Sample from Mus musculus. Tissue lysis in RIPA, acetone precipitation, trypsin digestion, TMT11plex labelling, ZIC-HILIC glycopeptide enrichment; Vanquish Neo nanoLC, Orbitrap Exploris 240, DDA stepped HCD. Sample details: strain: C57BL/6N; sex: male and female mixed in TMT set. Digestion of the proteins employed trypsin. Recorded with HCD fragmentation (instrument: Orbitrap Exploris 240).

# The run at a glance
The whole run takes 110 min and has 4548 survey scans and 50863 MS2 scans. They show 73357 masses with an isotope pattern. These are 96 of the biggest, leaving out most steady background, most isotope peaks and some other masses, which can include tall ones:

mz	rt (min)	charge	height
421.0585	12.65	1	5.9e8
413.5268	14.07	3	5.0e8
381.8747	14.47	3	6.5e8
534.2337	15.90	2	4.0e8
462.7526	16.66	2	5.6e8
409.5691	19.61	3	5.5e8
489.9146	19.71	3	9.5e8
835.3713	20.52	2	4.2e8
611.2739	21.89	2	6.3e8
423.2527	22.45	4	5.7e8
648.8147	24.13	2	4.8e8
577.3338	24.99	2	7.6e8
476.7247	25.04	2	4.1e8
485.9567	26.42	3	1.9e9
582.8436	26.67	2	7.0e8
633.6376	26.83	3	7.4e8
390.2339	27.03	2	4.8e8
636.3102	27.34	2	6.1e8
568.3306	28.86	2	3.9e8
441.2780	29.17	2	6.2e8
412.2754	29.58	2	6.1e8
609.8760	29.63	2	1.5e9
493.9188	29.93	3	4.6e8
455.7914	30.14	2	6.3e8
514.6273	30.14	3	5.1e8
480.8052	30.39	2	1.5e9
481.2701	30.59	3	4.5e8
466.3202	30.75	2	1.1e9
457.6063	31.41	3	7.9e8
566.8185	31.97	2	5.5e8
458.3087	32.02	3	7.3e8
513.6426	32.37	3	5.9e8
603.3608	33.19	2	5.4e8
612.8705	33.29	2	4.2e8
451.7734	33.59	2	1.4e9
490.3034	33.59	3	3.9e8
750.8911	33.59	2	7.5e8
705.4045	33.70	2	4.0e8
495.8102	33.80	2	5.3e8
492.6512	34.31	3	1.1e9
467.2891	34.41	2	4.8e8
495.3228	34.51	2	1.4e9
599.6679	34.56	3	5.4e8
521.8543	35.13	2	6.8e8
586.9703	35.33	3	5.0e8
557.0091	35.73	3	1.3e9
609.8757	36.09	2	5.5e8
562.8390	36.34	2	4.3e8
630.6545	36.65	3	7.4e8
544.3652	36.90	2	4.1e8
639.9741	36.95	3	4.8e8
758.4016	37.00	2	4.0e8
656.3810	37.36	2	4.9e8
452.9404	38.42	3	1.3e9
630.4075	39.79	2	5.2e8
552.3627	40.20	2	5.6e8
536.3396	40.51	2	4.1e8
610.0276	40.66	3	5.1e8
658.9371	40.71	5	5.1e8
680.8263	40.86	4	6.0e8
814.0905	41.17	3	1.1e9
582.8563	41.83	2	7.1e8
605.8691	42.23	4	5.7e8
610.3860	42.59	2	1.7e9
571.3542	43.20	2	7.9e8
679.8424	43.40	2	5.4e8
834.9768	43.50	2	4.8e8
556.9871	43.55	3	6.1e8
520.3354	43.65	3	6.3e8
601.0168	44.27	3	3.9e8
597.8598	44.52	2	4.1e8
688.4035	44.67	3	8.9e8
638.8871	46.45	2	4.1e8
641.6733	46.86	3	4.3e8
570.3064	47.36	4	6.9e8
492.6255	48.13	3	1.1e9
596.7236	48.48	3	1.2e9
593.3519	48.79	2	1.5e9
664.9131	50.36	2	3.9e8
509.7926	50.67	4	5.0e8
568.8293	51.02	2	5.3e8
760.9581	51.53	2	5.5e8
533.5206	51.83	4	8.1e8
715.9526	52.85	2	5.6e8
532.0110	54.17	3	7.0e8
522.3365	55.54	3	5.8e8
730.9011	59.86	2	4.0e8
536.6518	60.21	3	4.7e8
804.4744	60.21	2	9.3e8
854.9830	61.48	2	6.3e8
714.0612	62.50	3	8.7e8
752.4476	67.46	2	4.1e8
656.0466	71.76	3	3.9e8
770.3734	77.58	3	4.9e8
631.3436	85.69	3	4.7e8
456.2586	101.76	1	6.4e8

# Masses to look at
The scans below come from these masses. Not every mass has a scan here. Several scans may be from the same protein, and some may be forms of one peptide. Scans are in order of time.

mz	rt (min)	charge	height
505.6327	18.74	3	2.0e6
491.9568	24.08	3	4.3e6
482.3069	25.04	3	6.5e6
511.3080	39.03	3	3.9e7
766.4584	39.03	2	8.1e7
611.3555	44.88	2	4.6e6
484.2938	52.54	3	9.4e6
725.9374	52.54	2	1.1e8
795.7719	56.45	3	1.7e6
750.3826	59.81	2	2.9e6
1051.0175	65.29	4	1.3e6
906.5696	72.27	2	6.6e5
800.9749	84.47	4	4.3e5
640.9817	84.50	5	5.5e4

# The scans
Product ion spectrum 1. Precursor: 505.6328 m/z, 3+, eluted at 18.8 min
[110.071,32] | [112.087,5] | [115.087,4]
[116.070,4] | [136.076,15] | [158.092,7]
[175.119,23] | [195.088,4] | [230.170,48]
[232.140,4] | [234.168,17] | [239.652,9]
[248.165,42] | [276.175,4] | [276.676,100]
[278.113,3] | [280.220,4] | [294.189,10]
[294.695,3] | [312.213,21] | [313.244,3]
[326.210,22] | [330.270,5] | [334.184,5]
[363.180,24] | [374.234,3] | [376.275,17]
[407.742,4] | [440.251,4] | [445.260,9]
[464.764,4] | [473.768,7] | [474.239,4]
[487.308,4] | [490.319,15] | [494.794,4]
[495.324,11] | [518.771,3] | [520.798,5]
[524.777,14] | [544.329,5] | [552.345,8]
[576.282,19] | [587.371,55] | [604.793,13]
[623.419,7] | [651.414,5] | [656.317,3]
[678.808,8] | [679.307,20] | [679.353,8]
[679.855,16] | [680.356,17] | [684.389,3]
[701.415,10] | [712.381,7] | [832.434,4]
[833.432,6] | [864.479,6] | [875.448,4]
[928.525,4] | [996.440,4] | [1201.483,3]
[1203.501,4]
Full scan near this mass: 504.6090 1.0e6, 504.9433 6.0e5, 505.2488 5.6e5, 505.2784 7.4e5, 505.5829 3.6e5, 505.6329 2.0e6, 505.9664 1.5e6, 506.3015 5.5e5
Best hit: [TMT6plex]-KHGVYNPNK[TMT6plex] - 0.60; or K[TMT6plex]HGVYNPNK[TMT6plex] - 0.35
Matched peaks (best match): 376.28 y1; 490.32 y2; 587.37 y3; 294.19 y3²⁺; 701.42 y4; 864.48 y5; 495.32 b2; 248.17 b2²⁺; 552.35 b3; 276.68 b3²⁺; 651.41 b4; 326.21 b4²⁺; 407.74 b5²⁺; 928.53 b6; 464.76 b6²⁺; 684.39 y4-NH3; 473.77 y6-NH3²⁺; 239.65 b2-NH3²⁺; 330.27 a1; 623.42 a4; 195.09 int. HG; 278.11 int. YN; 110.07 imm H; 136.08 imm Y; 230.17 cleaved tag

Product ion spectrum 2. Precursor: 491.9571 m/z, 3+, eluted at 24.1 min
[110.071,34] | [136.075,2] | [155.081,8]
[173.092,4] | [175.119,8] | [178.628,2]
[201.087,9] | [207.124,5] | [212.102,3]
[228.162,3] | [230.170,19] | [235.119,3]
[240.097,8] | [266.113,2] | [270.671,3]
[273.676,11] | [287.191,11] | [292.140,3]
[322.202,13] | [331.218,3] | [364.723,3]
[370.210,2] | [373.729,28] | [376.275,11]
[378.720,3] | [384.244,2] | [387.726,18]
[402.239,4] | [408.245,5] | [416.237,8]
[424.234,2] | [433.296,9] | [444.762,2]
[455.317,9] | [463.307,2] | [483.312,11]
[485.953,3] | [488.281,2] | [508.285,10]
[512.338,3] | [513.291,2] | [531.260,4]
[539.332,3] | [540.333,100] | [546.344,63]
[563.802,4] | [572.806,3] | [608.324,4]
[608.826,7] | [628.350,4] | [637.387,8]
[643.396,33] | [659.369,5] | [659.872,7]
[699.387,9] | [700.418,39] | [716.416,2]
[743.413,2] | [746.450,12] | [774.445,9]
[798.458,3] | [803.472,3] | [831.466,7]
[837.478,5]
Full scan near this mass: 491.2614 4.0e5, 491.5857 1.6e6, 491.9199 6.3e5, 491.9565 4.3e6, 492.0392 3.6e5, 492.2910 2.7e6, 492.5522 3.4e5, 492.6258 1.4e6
Best hit: unknown

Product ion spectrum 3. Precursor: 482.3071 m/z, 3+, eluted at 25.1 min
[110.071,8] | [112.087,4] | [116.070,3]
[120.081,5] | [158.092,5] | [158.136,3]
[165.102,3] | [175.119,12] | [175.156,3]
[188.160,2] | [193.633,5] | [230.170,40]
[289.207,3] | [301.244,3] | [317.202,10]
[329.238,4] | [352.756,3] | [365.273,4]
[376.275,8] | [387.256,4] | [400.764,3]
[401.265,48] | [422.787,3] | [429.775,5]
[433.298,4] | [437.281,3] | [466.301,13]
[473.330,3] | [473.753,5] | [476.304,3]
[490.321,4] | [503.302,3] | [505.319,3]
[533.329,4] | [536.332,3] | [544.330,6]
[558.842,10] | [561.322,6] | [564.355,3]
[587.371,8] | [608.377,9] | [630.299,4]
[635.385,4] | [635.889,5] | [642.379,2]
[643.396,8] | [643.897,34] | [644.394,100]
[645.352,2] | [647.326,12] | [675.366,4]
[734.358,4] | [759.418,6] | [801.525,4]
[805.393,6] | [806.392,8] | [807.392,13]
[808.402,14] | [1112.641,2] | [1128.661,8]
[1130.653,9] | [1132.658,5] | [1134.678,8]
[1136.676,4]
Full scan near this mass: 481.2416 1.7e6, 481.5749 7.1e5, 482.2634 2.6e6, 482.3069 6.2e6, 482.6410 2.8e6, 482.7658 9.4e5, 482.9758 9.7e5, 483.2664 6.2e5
Best hit: [TMT6plex]-VK[TMT6plex]DGPGGK[TMT6plex] - 0.99
Matched peaks: 376.28 y1; 433.30 y2; 490.32 y3; 587.37 y4; 644.39 y5; 759.42 y6; 558.84 y7²⁺; 329.24 b1; 801.53 b3; 401.27 b3²⁺; 429.78 b4²⁺; 301.24 a1; 476.30 prec-H2O³⁺; 230.17 cleaved tag

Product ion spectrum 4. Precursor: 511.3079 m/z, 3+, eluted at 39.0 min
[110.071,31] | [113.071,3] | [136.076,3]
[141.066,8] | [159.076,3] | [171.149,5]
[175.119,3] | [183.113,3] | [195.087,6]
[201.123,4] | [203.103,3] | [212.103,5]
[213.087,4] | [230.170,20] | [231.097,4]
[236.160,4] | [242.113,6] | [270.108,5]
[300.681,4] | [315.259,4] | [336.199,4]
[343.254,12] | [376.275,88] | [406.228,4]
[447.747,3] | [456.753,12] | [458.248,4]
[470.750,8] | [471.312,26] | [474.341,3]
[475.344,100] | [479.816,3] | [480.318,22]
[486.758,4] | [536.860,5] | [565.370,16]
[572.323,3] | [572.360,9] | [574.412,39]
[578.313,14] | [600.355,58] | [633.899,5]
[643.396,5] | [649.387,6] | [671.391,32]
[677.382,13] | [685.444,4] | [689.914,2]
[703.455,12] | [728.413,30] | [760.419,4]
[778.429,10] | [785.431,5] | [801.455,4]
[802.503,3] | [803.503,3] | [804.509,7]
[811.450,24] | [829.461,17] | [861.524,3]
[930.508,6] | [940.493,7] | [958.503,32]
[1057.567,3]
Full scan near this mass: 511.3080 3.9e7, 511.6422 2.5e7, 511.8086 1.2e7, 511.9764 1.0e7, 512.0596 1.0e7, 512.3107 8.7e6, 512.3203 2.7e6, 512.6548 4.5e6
Best hit: [TMT6plex]-IQEAGTEVVK[TMT6plex] - 0.99
Matched peaks: 376.28 y1; 475.34 y2; 574.41 y3; 703.46 y4; 804.51 y5; 861.52 y6; 343.25 b1; 471.31 b2; 600.36 b3; 671.39 b4; 728.41 b5; 829.46 b6; 958.50 b7; 1057.57 b8; 685.44 y4-H2O; 811.45 b6-H2O; 940.49 b7-H2O; 315.26 a1; 572.36 a3; 643.40 a4; 930.51 a7; 141.07 int. GT-H2O; 159.08 int. GT; 203.10 int. TE-CO; 213.09 int. TE-H2O; 231.10 int. TE; 230.17 cleaved tag

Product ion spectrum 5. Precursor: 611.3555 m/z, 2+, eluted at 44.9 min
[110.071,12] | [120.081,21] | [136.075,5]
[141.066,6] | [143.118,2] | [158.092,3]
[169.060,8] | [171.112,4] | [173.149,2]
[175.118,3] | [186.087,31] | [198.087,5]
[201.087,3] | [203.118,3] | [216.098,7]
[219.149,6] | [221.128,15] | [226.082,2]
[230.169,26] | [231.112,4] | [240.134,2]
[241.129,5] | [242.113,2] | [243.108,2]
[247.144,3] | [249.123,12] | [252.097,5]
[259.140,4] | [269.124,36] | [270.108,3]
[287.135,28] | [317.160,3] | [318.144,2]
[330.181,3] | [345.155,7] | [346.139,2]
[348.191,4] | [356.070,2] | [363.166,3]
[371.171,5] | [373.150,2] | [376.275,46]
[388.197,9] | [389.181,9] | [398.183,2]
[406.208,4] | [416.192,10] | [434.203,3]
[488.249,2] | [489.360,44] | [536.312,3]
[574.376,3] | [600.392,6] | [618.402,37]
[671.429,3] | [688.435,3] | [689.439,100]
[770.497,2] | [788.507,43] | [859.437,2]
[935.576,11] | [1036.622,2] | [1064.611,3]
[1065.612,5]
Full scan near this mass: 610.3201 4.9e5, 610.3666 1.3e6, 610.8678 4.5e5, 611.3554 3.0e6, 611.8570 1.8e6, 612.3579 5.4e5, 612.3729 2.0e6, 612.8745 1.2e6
Best hit: ANTFVAELK[TMT6plex] - 0.99
Matched peaks: 376.28 y1; 489.36 y2; 618.40 y3; 689.44 y4; 788.51 y5; 935.58 y6; 1036.62 y7; 186.09 b2; 287.14 b3; 434.20 b4; 600.39 y3-H2O; 671.43 y4-H2O; 770.50 y5-H2O; 169.06 b2-NH3; 269.12 b3-H2O; 270.11 b3-NH3; 416.19 b4-H2O; 158.09 a2; 259.14 a3; 406.21 a4; 143.12 int. VA-CO; 171.11 int. VA; 198.09 int. NT-H2O; 201.09 int. AE; 216.10 int. NT; 219.15 int. FV-CO; 221.13 int. TF-CO; 231.11 int. TF-H2O; 247.14 int. FV; 249.12 int. TF; 330.18 int. TFV-H2O; 345.16 int. NTF-H2O; 348.19 int. TFV; 363.17 int. NTF; 120.08 imm F; 230.17 cleaved tag

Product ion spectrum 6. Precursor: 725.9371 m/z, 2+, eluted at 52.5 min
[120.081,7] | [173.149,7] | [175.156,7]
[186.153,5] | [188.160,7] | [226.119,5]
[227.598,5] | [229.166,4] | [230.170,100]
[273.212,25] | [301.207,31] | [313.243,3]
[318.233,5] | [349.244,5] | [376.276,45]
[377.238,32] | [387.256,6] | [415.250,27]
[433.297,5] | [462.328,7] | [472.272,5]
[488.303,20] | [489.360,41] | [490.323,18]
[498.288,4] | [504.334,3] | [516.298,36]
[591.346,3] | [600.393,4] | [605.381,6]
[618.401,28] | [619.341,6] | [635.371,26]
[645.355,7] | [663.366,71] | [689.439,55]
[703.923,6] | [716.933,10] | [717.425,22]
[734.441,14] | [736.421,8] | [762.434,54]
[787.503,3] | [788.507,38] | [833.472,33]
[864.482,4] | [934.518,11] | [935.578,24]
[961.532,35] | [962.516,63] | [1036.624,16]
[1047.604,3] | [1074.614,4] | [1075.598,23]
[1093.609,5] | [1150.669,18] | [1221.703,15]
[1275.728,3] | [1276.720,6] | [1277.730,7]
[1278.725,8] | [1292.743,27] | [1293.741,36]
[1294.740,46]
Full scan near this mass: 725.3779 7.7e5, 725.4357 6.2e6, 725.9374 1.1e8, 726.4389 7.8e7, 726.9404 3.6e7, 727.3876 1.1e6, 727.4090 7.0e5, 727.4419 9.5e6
Compared with scan 5, this peptide measures about 229.16 Da heavier. Shared peaks include that scan's y1, y2, y3, y4, y5, y6 and y7. Moved by the same mass: scan 5's b2 to 415.25, b3 to 516.30, b4 to 663.37.
Best hit: [TMT6plex]-ANTFVAELK[TMT6plex] - 0.99
Matched peaks: 376.28 y1; 489.36 y2; 618.40 y3; 689.44 y4; 788.51 y5; 935.58 y6; 1036.62 y7; 1150.67 y8; 301.21 b1; 415.25 b2; 516.30 b3; 663.37 b4; 762.43 b5; 833.47 b6; 962.52 b7; 1075.60 b8; 600.39 y3-H2O; 498.29 b3-H2O; 645.36 b4-H2O; 273.21 a1; 387.26 a2; 488.30 a3; 635.37 a4; 734.44 a5; 934.52 a7; 1047.60 a8; 716.93 prec-H2O²⁺; 717.43 prec-NH3²⁺; 120.08 imm F; 230.17 cleaved tag
Probably co-isolated: [TMT6plex]-FIPQMTAGK[TMT6plex], 2+, precursor 725.93. Ions: 433.30 y2; 490.32 b2; 504.33 y3; 605.38 y4; 736.42 y5; 864.48 y6; 961.53 y7; 1074.61 y8

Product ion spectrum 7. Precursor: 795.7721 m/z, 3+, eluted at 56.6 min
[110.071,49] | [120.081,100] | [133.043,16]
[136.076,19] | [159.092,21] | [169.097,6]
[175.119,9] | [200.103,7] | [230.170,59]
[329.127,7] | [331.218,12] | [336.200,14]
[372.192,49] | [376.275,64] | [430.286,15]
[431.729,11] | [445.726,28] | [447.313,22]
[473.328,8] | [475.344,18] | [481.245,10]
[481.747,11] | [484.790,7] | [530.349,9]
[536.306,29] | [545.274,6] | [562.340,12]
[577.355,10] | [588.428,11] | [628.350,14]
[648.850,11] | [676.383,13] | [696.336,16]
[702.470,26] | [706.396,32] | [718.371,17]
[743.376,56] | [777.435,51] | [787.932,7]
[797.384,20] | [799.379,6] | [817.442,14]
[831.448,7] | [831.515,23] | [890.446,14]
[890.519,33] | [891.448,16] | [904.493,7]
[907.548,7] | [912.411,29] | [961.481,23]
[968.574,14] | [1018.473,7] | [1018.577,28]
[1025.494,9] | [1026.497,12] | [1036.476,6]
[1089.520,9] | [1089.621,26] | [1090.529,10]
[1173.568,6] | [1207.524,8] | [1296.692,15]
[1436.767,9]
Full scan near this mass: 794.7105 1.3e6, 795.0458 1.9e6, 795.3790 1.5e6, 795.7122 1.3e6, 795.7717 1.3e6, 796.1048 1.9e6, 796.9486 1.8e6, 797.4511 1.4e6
Best hit: [TMT6plex]-TVFEALQAPAC[Carbamidomethyl]HENLVK[TMT6plex] - 0.99
Matched peaks: 376.28 y1; 475.34 y2; 588.43 y3; 702.47 y4; 831.52 y5; 968.57 y6; 484.79 y6²⁺; 1296.69 y9; 648.85 y9²⁺; 331.22 b1; 430.29 b2; 577.36 b3; 706.40 b4; 777.44 b5; 890.52 b6; 1018.58 b7; 1089.62 b8; 831.45 y13-H2O²⁺; 890.45 b14-H2O²⁺; 169.10 int. AP; 200.10 int. QA; 329.13 int. PAC[Carbamidomethyl]; 110.07 imm H; 120.08 imm F; 133.04 imm C(cam); 230.17 cleaved tag
Probably co-isolated: [TMT6plex]-GSWGTVC[Carbamidomethyl]DDSWDLNDAK[TMT6plex], 3+, precursor 795.38. Ions: 447.31 y2; 562.34 y3; 676.38 y4; 718.37 b5; 817.44 b6; 904.49 y6; 1207.52 b9

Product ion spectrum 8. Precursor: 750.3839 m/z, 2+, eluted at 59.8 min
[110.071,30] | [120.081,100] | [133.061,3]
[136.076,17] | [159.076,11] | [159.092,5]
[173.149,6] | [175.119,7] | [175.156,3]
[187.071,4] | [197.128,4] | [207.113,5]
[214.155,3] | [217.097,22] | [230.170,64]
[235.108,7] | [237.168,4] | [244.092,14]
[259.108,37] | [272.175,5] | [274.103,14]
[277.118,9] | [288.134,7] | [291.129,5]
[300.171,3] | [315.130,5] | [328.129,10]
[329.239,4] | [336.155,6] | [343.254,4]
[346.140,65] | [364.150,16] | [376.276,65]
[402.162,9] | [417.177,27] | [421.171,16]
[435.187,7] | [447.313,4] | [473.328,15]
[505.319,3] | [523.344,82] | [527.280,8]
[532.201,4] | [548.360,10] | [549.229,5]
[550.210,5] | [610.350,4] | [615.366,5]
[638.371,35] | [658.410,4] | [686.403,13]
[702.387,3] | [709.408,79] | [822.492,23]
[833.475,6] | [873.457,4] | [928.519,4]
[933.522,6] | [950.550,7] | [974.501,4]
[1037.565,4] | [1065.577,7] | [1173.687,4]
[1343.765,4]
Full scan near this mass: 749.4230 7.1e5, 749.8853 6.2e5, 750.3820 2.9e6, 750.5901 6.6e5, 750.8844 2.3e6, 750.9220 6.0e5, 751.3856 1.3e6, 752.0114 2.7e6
Best hit: [Acetyl]-SFSADQIADFK[TMT6plex] - 0.99
Matched peaks: 376.28 y1; 523.34 y2; 638.37 y3; 709.41 y4; 822.49 y5; 950.55 y6; 1065.58 y7; 277.12 b2; 364.15 b3; 435.19 b4; 550.21 b5; 933.52 y6-NH3; 259.11 b2-H2O; 346.14 b3-H2O; 417.18 b4-H2O; 532.20 b5-H2O; 336.16 a3; 159.08 int. SA; 187.07 int. AD; 207.11 int. FS-CO; 217.10 int. FS-H2O; 235.11 int. FS; 244.09 int. DQ; 274.10 int. SAD; 315.13 int. ADQ; 402.16 int. SADQ; 421.17 int. FSAD; 120.08 imm F; 230.17 cleaved tag

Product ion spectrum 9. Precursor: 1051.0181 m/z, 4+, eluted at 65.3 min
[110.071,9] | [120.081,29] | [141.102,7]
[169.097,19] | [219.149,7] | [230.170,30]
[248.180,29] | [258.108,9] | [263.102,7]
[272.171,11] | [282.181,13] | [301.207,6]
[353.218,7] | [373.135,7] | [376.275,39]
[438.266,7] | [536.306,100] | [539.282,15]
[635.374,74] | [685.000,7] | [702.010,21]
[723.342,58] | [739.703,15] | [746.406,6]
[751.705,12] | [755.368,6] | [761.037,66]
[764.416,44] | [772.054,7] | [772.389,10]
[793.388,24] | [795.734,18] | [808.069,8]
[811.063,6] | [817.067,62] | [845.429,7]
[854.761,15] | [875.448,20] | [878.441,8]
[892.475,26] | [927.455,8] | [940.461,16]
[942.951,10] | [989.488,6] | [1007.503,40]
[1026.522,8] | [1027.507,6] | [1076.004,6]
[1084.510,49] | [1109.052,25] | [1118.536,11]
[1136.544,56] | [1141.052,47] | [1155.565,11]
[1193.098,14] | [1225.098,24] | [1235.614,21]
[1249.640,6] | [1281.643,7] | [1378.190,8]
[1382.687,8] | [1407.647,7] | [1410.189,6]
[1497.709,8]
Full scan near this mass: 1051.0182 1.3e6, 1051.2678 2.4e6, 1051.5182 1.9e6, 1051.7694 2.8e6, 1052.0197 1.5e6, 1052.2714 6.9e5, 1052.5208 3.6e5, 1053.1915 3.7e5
Best hit: no reliable match

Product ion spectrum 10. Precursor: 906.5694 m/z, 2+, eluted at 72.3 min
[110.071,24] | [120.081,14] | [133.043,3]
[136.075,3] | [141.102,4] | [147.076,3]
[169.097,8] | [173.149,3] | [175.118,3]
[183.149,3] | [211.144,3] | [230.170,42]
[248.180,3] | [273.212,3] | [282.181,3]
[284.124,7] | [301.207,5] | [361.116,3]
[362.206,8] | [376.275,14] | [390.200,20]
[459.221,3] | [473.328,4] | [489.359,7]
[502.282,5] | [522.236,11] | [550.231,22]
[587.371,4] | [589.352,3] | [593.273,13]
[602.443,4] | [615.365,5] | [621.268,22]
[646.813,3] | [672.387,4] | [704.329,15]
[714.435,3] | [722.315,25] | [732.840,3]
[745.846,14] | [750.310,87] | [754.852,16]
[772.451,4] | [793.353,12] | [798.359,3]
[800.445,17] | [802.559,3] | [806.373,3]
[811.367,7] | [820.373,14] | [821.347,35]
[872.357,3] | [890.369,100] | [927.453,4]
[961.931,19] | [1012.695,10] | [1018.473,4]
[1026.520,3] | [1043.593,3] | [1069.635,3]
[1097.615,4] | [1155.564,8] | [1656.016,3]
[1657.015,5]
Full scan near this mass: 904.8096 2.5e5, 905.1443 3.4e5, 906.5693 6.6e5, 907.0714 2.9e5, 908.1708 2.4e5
Best hit: [TMT6plex]-ASGGIGQPLSLLLK[TMT6plex] - 0.90
Matched peaks: 376.28 y1; 489.36 y2; 602.44 y3; 802.56 y5; 1012.70 y7; 301.21 b1; 502.28 b4; 615.37 b5; 672.39 b6; 800.45 b7; 1097.62 b10; 273.21 a1; 587.37 a5; 772.45 a7; 230.17 cleaved tag

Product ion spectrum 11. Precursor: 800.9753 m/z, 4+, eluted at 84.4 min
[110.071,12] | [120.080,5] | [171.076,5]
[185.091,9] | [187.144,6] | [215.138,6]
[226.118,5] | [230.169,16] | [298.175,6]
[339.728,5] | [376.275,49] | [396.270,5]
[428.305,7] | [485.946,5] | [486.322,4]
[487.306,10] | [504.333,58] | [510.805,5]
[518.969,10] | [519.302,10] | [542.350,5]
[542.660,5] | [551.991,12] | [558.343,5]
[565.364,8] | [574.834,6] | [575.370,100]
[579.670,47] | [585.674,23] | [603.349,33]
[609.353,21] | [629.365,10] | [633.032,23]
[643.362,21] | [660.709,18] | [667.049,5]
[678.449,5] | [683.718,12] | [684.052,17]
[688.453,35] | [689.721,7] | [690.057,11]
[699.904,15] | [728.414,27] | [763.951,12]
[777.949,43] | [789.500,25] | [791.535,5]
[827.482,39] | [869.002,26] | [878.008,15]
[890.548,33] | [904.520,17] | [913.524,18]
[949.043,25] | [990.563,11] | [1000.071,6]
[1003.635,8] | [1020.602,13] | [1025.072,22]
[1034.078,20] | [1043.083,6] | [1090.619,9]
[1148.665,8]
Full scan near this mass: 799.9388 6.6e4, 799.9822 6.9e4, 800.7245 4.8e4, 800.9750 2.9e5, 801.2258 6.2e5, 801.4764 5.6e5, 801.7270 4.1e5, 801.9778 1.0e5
Best hit: [TMT6plex]-VVHLLNDQHLGVVTAATSLITTLAQK[TMT6plex] - 0.99
Matched peaks: 376.28 y1; 504.33 y2; 575.37 y3; 688.45 y4; 789.50 y5; 890.55 y6; 1003.64 y7; 428.31 b2; 565.36 b3; 678.45 b4; 339.73 b4²⁺; 791.54 b5; 396.27 b5²⁺; 1020.60 b7; 510.81 b7²⁺; 1148.67 b8; 574.83 b8²⁺; 643.36 b9²⁺; 699.90 b10²⁺; 728.41 b11²⁺; 485.95 b11³⁺; 777.95 b12²⁺; 518.97 b12³⁺; 827.48 b13²⁺; 551.99 b13³⁺; 878.01 b14²⁺; 585.67 b14³⁺; 913.52 b15²⁺; 609.35 b15³⁺; 949.04 b16²⁺; 633.03 b16³⁺; 1043.08 b18²⁺; 486.32 y2-H2O; 487.31 y2-NH3; 558.34 y3-NH3; 869.00 b14-H2O²⁺; 904.52 b15-H2O²⁺; 990.56 b17-H2O²⁺; 1034.08 b18-H2O²⁺; 1090.62 b19-H2O²⁺; 187.14 int. IT-CO; 215.14 int. IT; 110.07 imm H; 230.17 cleaved tag; 519.30 b12³⁺+i

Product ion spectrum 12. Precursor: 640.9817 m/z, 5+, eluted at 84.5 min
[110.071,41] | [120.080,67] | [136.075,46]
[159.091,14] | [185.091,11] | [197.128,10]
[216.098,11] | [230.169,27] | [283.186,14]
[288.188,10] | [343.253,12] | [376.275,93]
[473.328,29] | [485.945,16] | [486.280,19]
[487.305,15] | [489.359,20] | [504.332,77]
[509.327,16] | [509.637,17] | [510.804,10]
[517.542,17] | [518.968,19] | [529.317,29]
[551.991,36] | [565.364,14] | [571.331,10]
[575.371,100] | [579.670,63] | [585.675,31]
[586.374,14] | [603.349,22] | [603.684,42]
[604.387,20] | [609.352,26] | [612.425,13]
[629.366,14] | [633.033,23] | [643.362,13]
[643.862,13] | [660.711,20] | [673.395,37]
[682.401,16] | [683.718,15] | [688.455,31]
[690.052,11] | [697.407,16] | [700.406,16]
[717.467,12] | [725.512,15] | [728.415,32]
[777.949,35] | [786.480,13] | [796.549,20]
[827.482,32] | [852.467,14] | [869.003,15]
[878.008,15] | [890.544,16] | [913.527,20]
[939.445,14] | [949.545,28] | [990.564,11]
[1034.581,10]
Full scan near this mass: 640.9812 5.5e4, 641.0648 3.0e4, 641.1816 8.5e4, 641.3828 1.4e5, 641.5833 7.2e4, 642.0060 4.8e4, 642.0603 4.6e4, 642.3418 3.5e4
The same neutral mass as scan 11, at another charge and at about the same time. The peaks in common include that scan's b15²⁺, b15³⁺, b16³⁺, y1, y2, y3, y4 and y6.
Best hit: [TMT6plex]-VVHLLNDQHLGVVTAATSLITTLAQK[TMT6plex] - 0.99
Matched peaks: 376.28 y1; 504.33 y2; 575.37 y3; 288.19 y3²⁺; 688.46 y4; 890.54 y6; 565.36 b3; 283.19 b3²⁺; 510.80 b7²⁺; 643.36 b9²⁺; 728.42 b11²⁺; 485.95 b11³⁺; 777.95 b12²⁺; 518.97 b12³⁺; 827.48 b13²⁺; 551.99 b13³⁺; 878.01 b14²⁺; 585.68 b14³⁺; 913.53 b15²⁺; 609.35 b15³⁺; 633.03 b16³⁺; 487.31 y2-NH3; 869.00 b14-H2O²⁺; 990.56 b17-H2O²⁺; 110.07 imm H; 230.17 cleaved tag; 486.28 b11³⁺+i; 643.86 b9²⁺+i

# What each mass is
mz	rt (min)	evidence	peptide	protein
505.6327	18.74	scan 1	[TMT6plex]-KHGVYNPNK[TMT6plex] (site uncertain)	Mdh2
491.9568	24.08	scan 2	unknown	-
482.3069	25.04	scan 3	[TMT6plex]-VK[TMT6plex]DGPGGK[TMT6plex]	Scp2
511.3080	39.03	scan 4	[TMT6plex]-IQEAGTEVVK[TMT6plex]	Mdh2
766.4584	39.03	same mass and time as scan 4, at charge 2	[TMT6plex]-IQEAGTEVVK[TMT6plex]	Mdh2
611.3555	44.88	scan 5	ANTFVAELK[TMT6plex]	Mdh2
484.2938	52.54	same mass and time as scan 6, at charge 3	[TMT6plex]-ANTFVAELK[TMT6plex]	Mdh2
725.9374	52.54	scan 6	[TMT6plex]-ANTFVAELK[TMT6plex]	Mdh2
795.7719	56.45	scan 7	[TMT6plex]-TVFEALQAPAC[Carbamidomethyl]HENLVK[TMT6plex]	Ap2a2
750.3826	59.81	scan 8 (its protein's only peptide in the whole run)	[Acetyl]-SFSADQIADFK[TMT6plex]	Myl1 (or a close relative) (rests on one peptide)
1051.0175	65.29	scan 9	unknown	-
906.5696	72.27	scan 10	[TMT6plex]-ASGGIGQPLSLLLK[TMT6plex]	Mdh2
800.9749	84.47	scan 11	[TMT6plex]-VVHLLNDQHLGVVTAATSLITTLAQK[TMT6plex]	Ap2a2
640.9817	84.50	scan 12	[TMT6plex]-VVHLLNDQHLGVVTAATSLITTLAQK[TMT6plex]	Ap2a2

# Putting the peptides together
- Scans 1, 4, 5, 6 and 10: 4 peptides of Malate dehydrogenase, mitochondrial (Mdh2, P08249). These scans cover residues 32-45, 157-165, 177-185 and 230-239 of its 338 residues.
- Scans 7, 11 and 12: 2 peptides of AP-2 complex subunit alpha-2 (Ap2a2, P17427). These scans cover residues 192-217 and 481-497 of its 938 residues.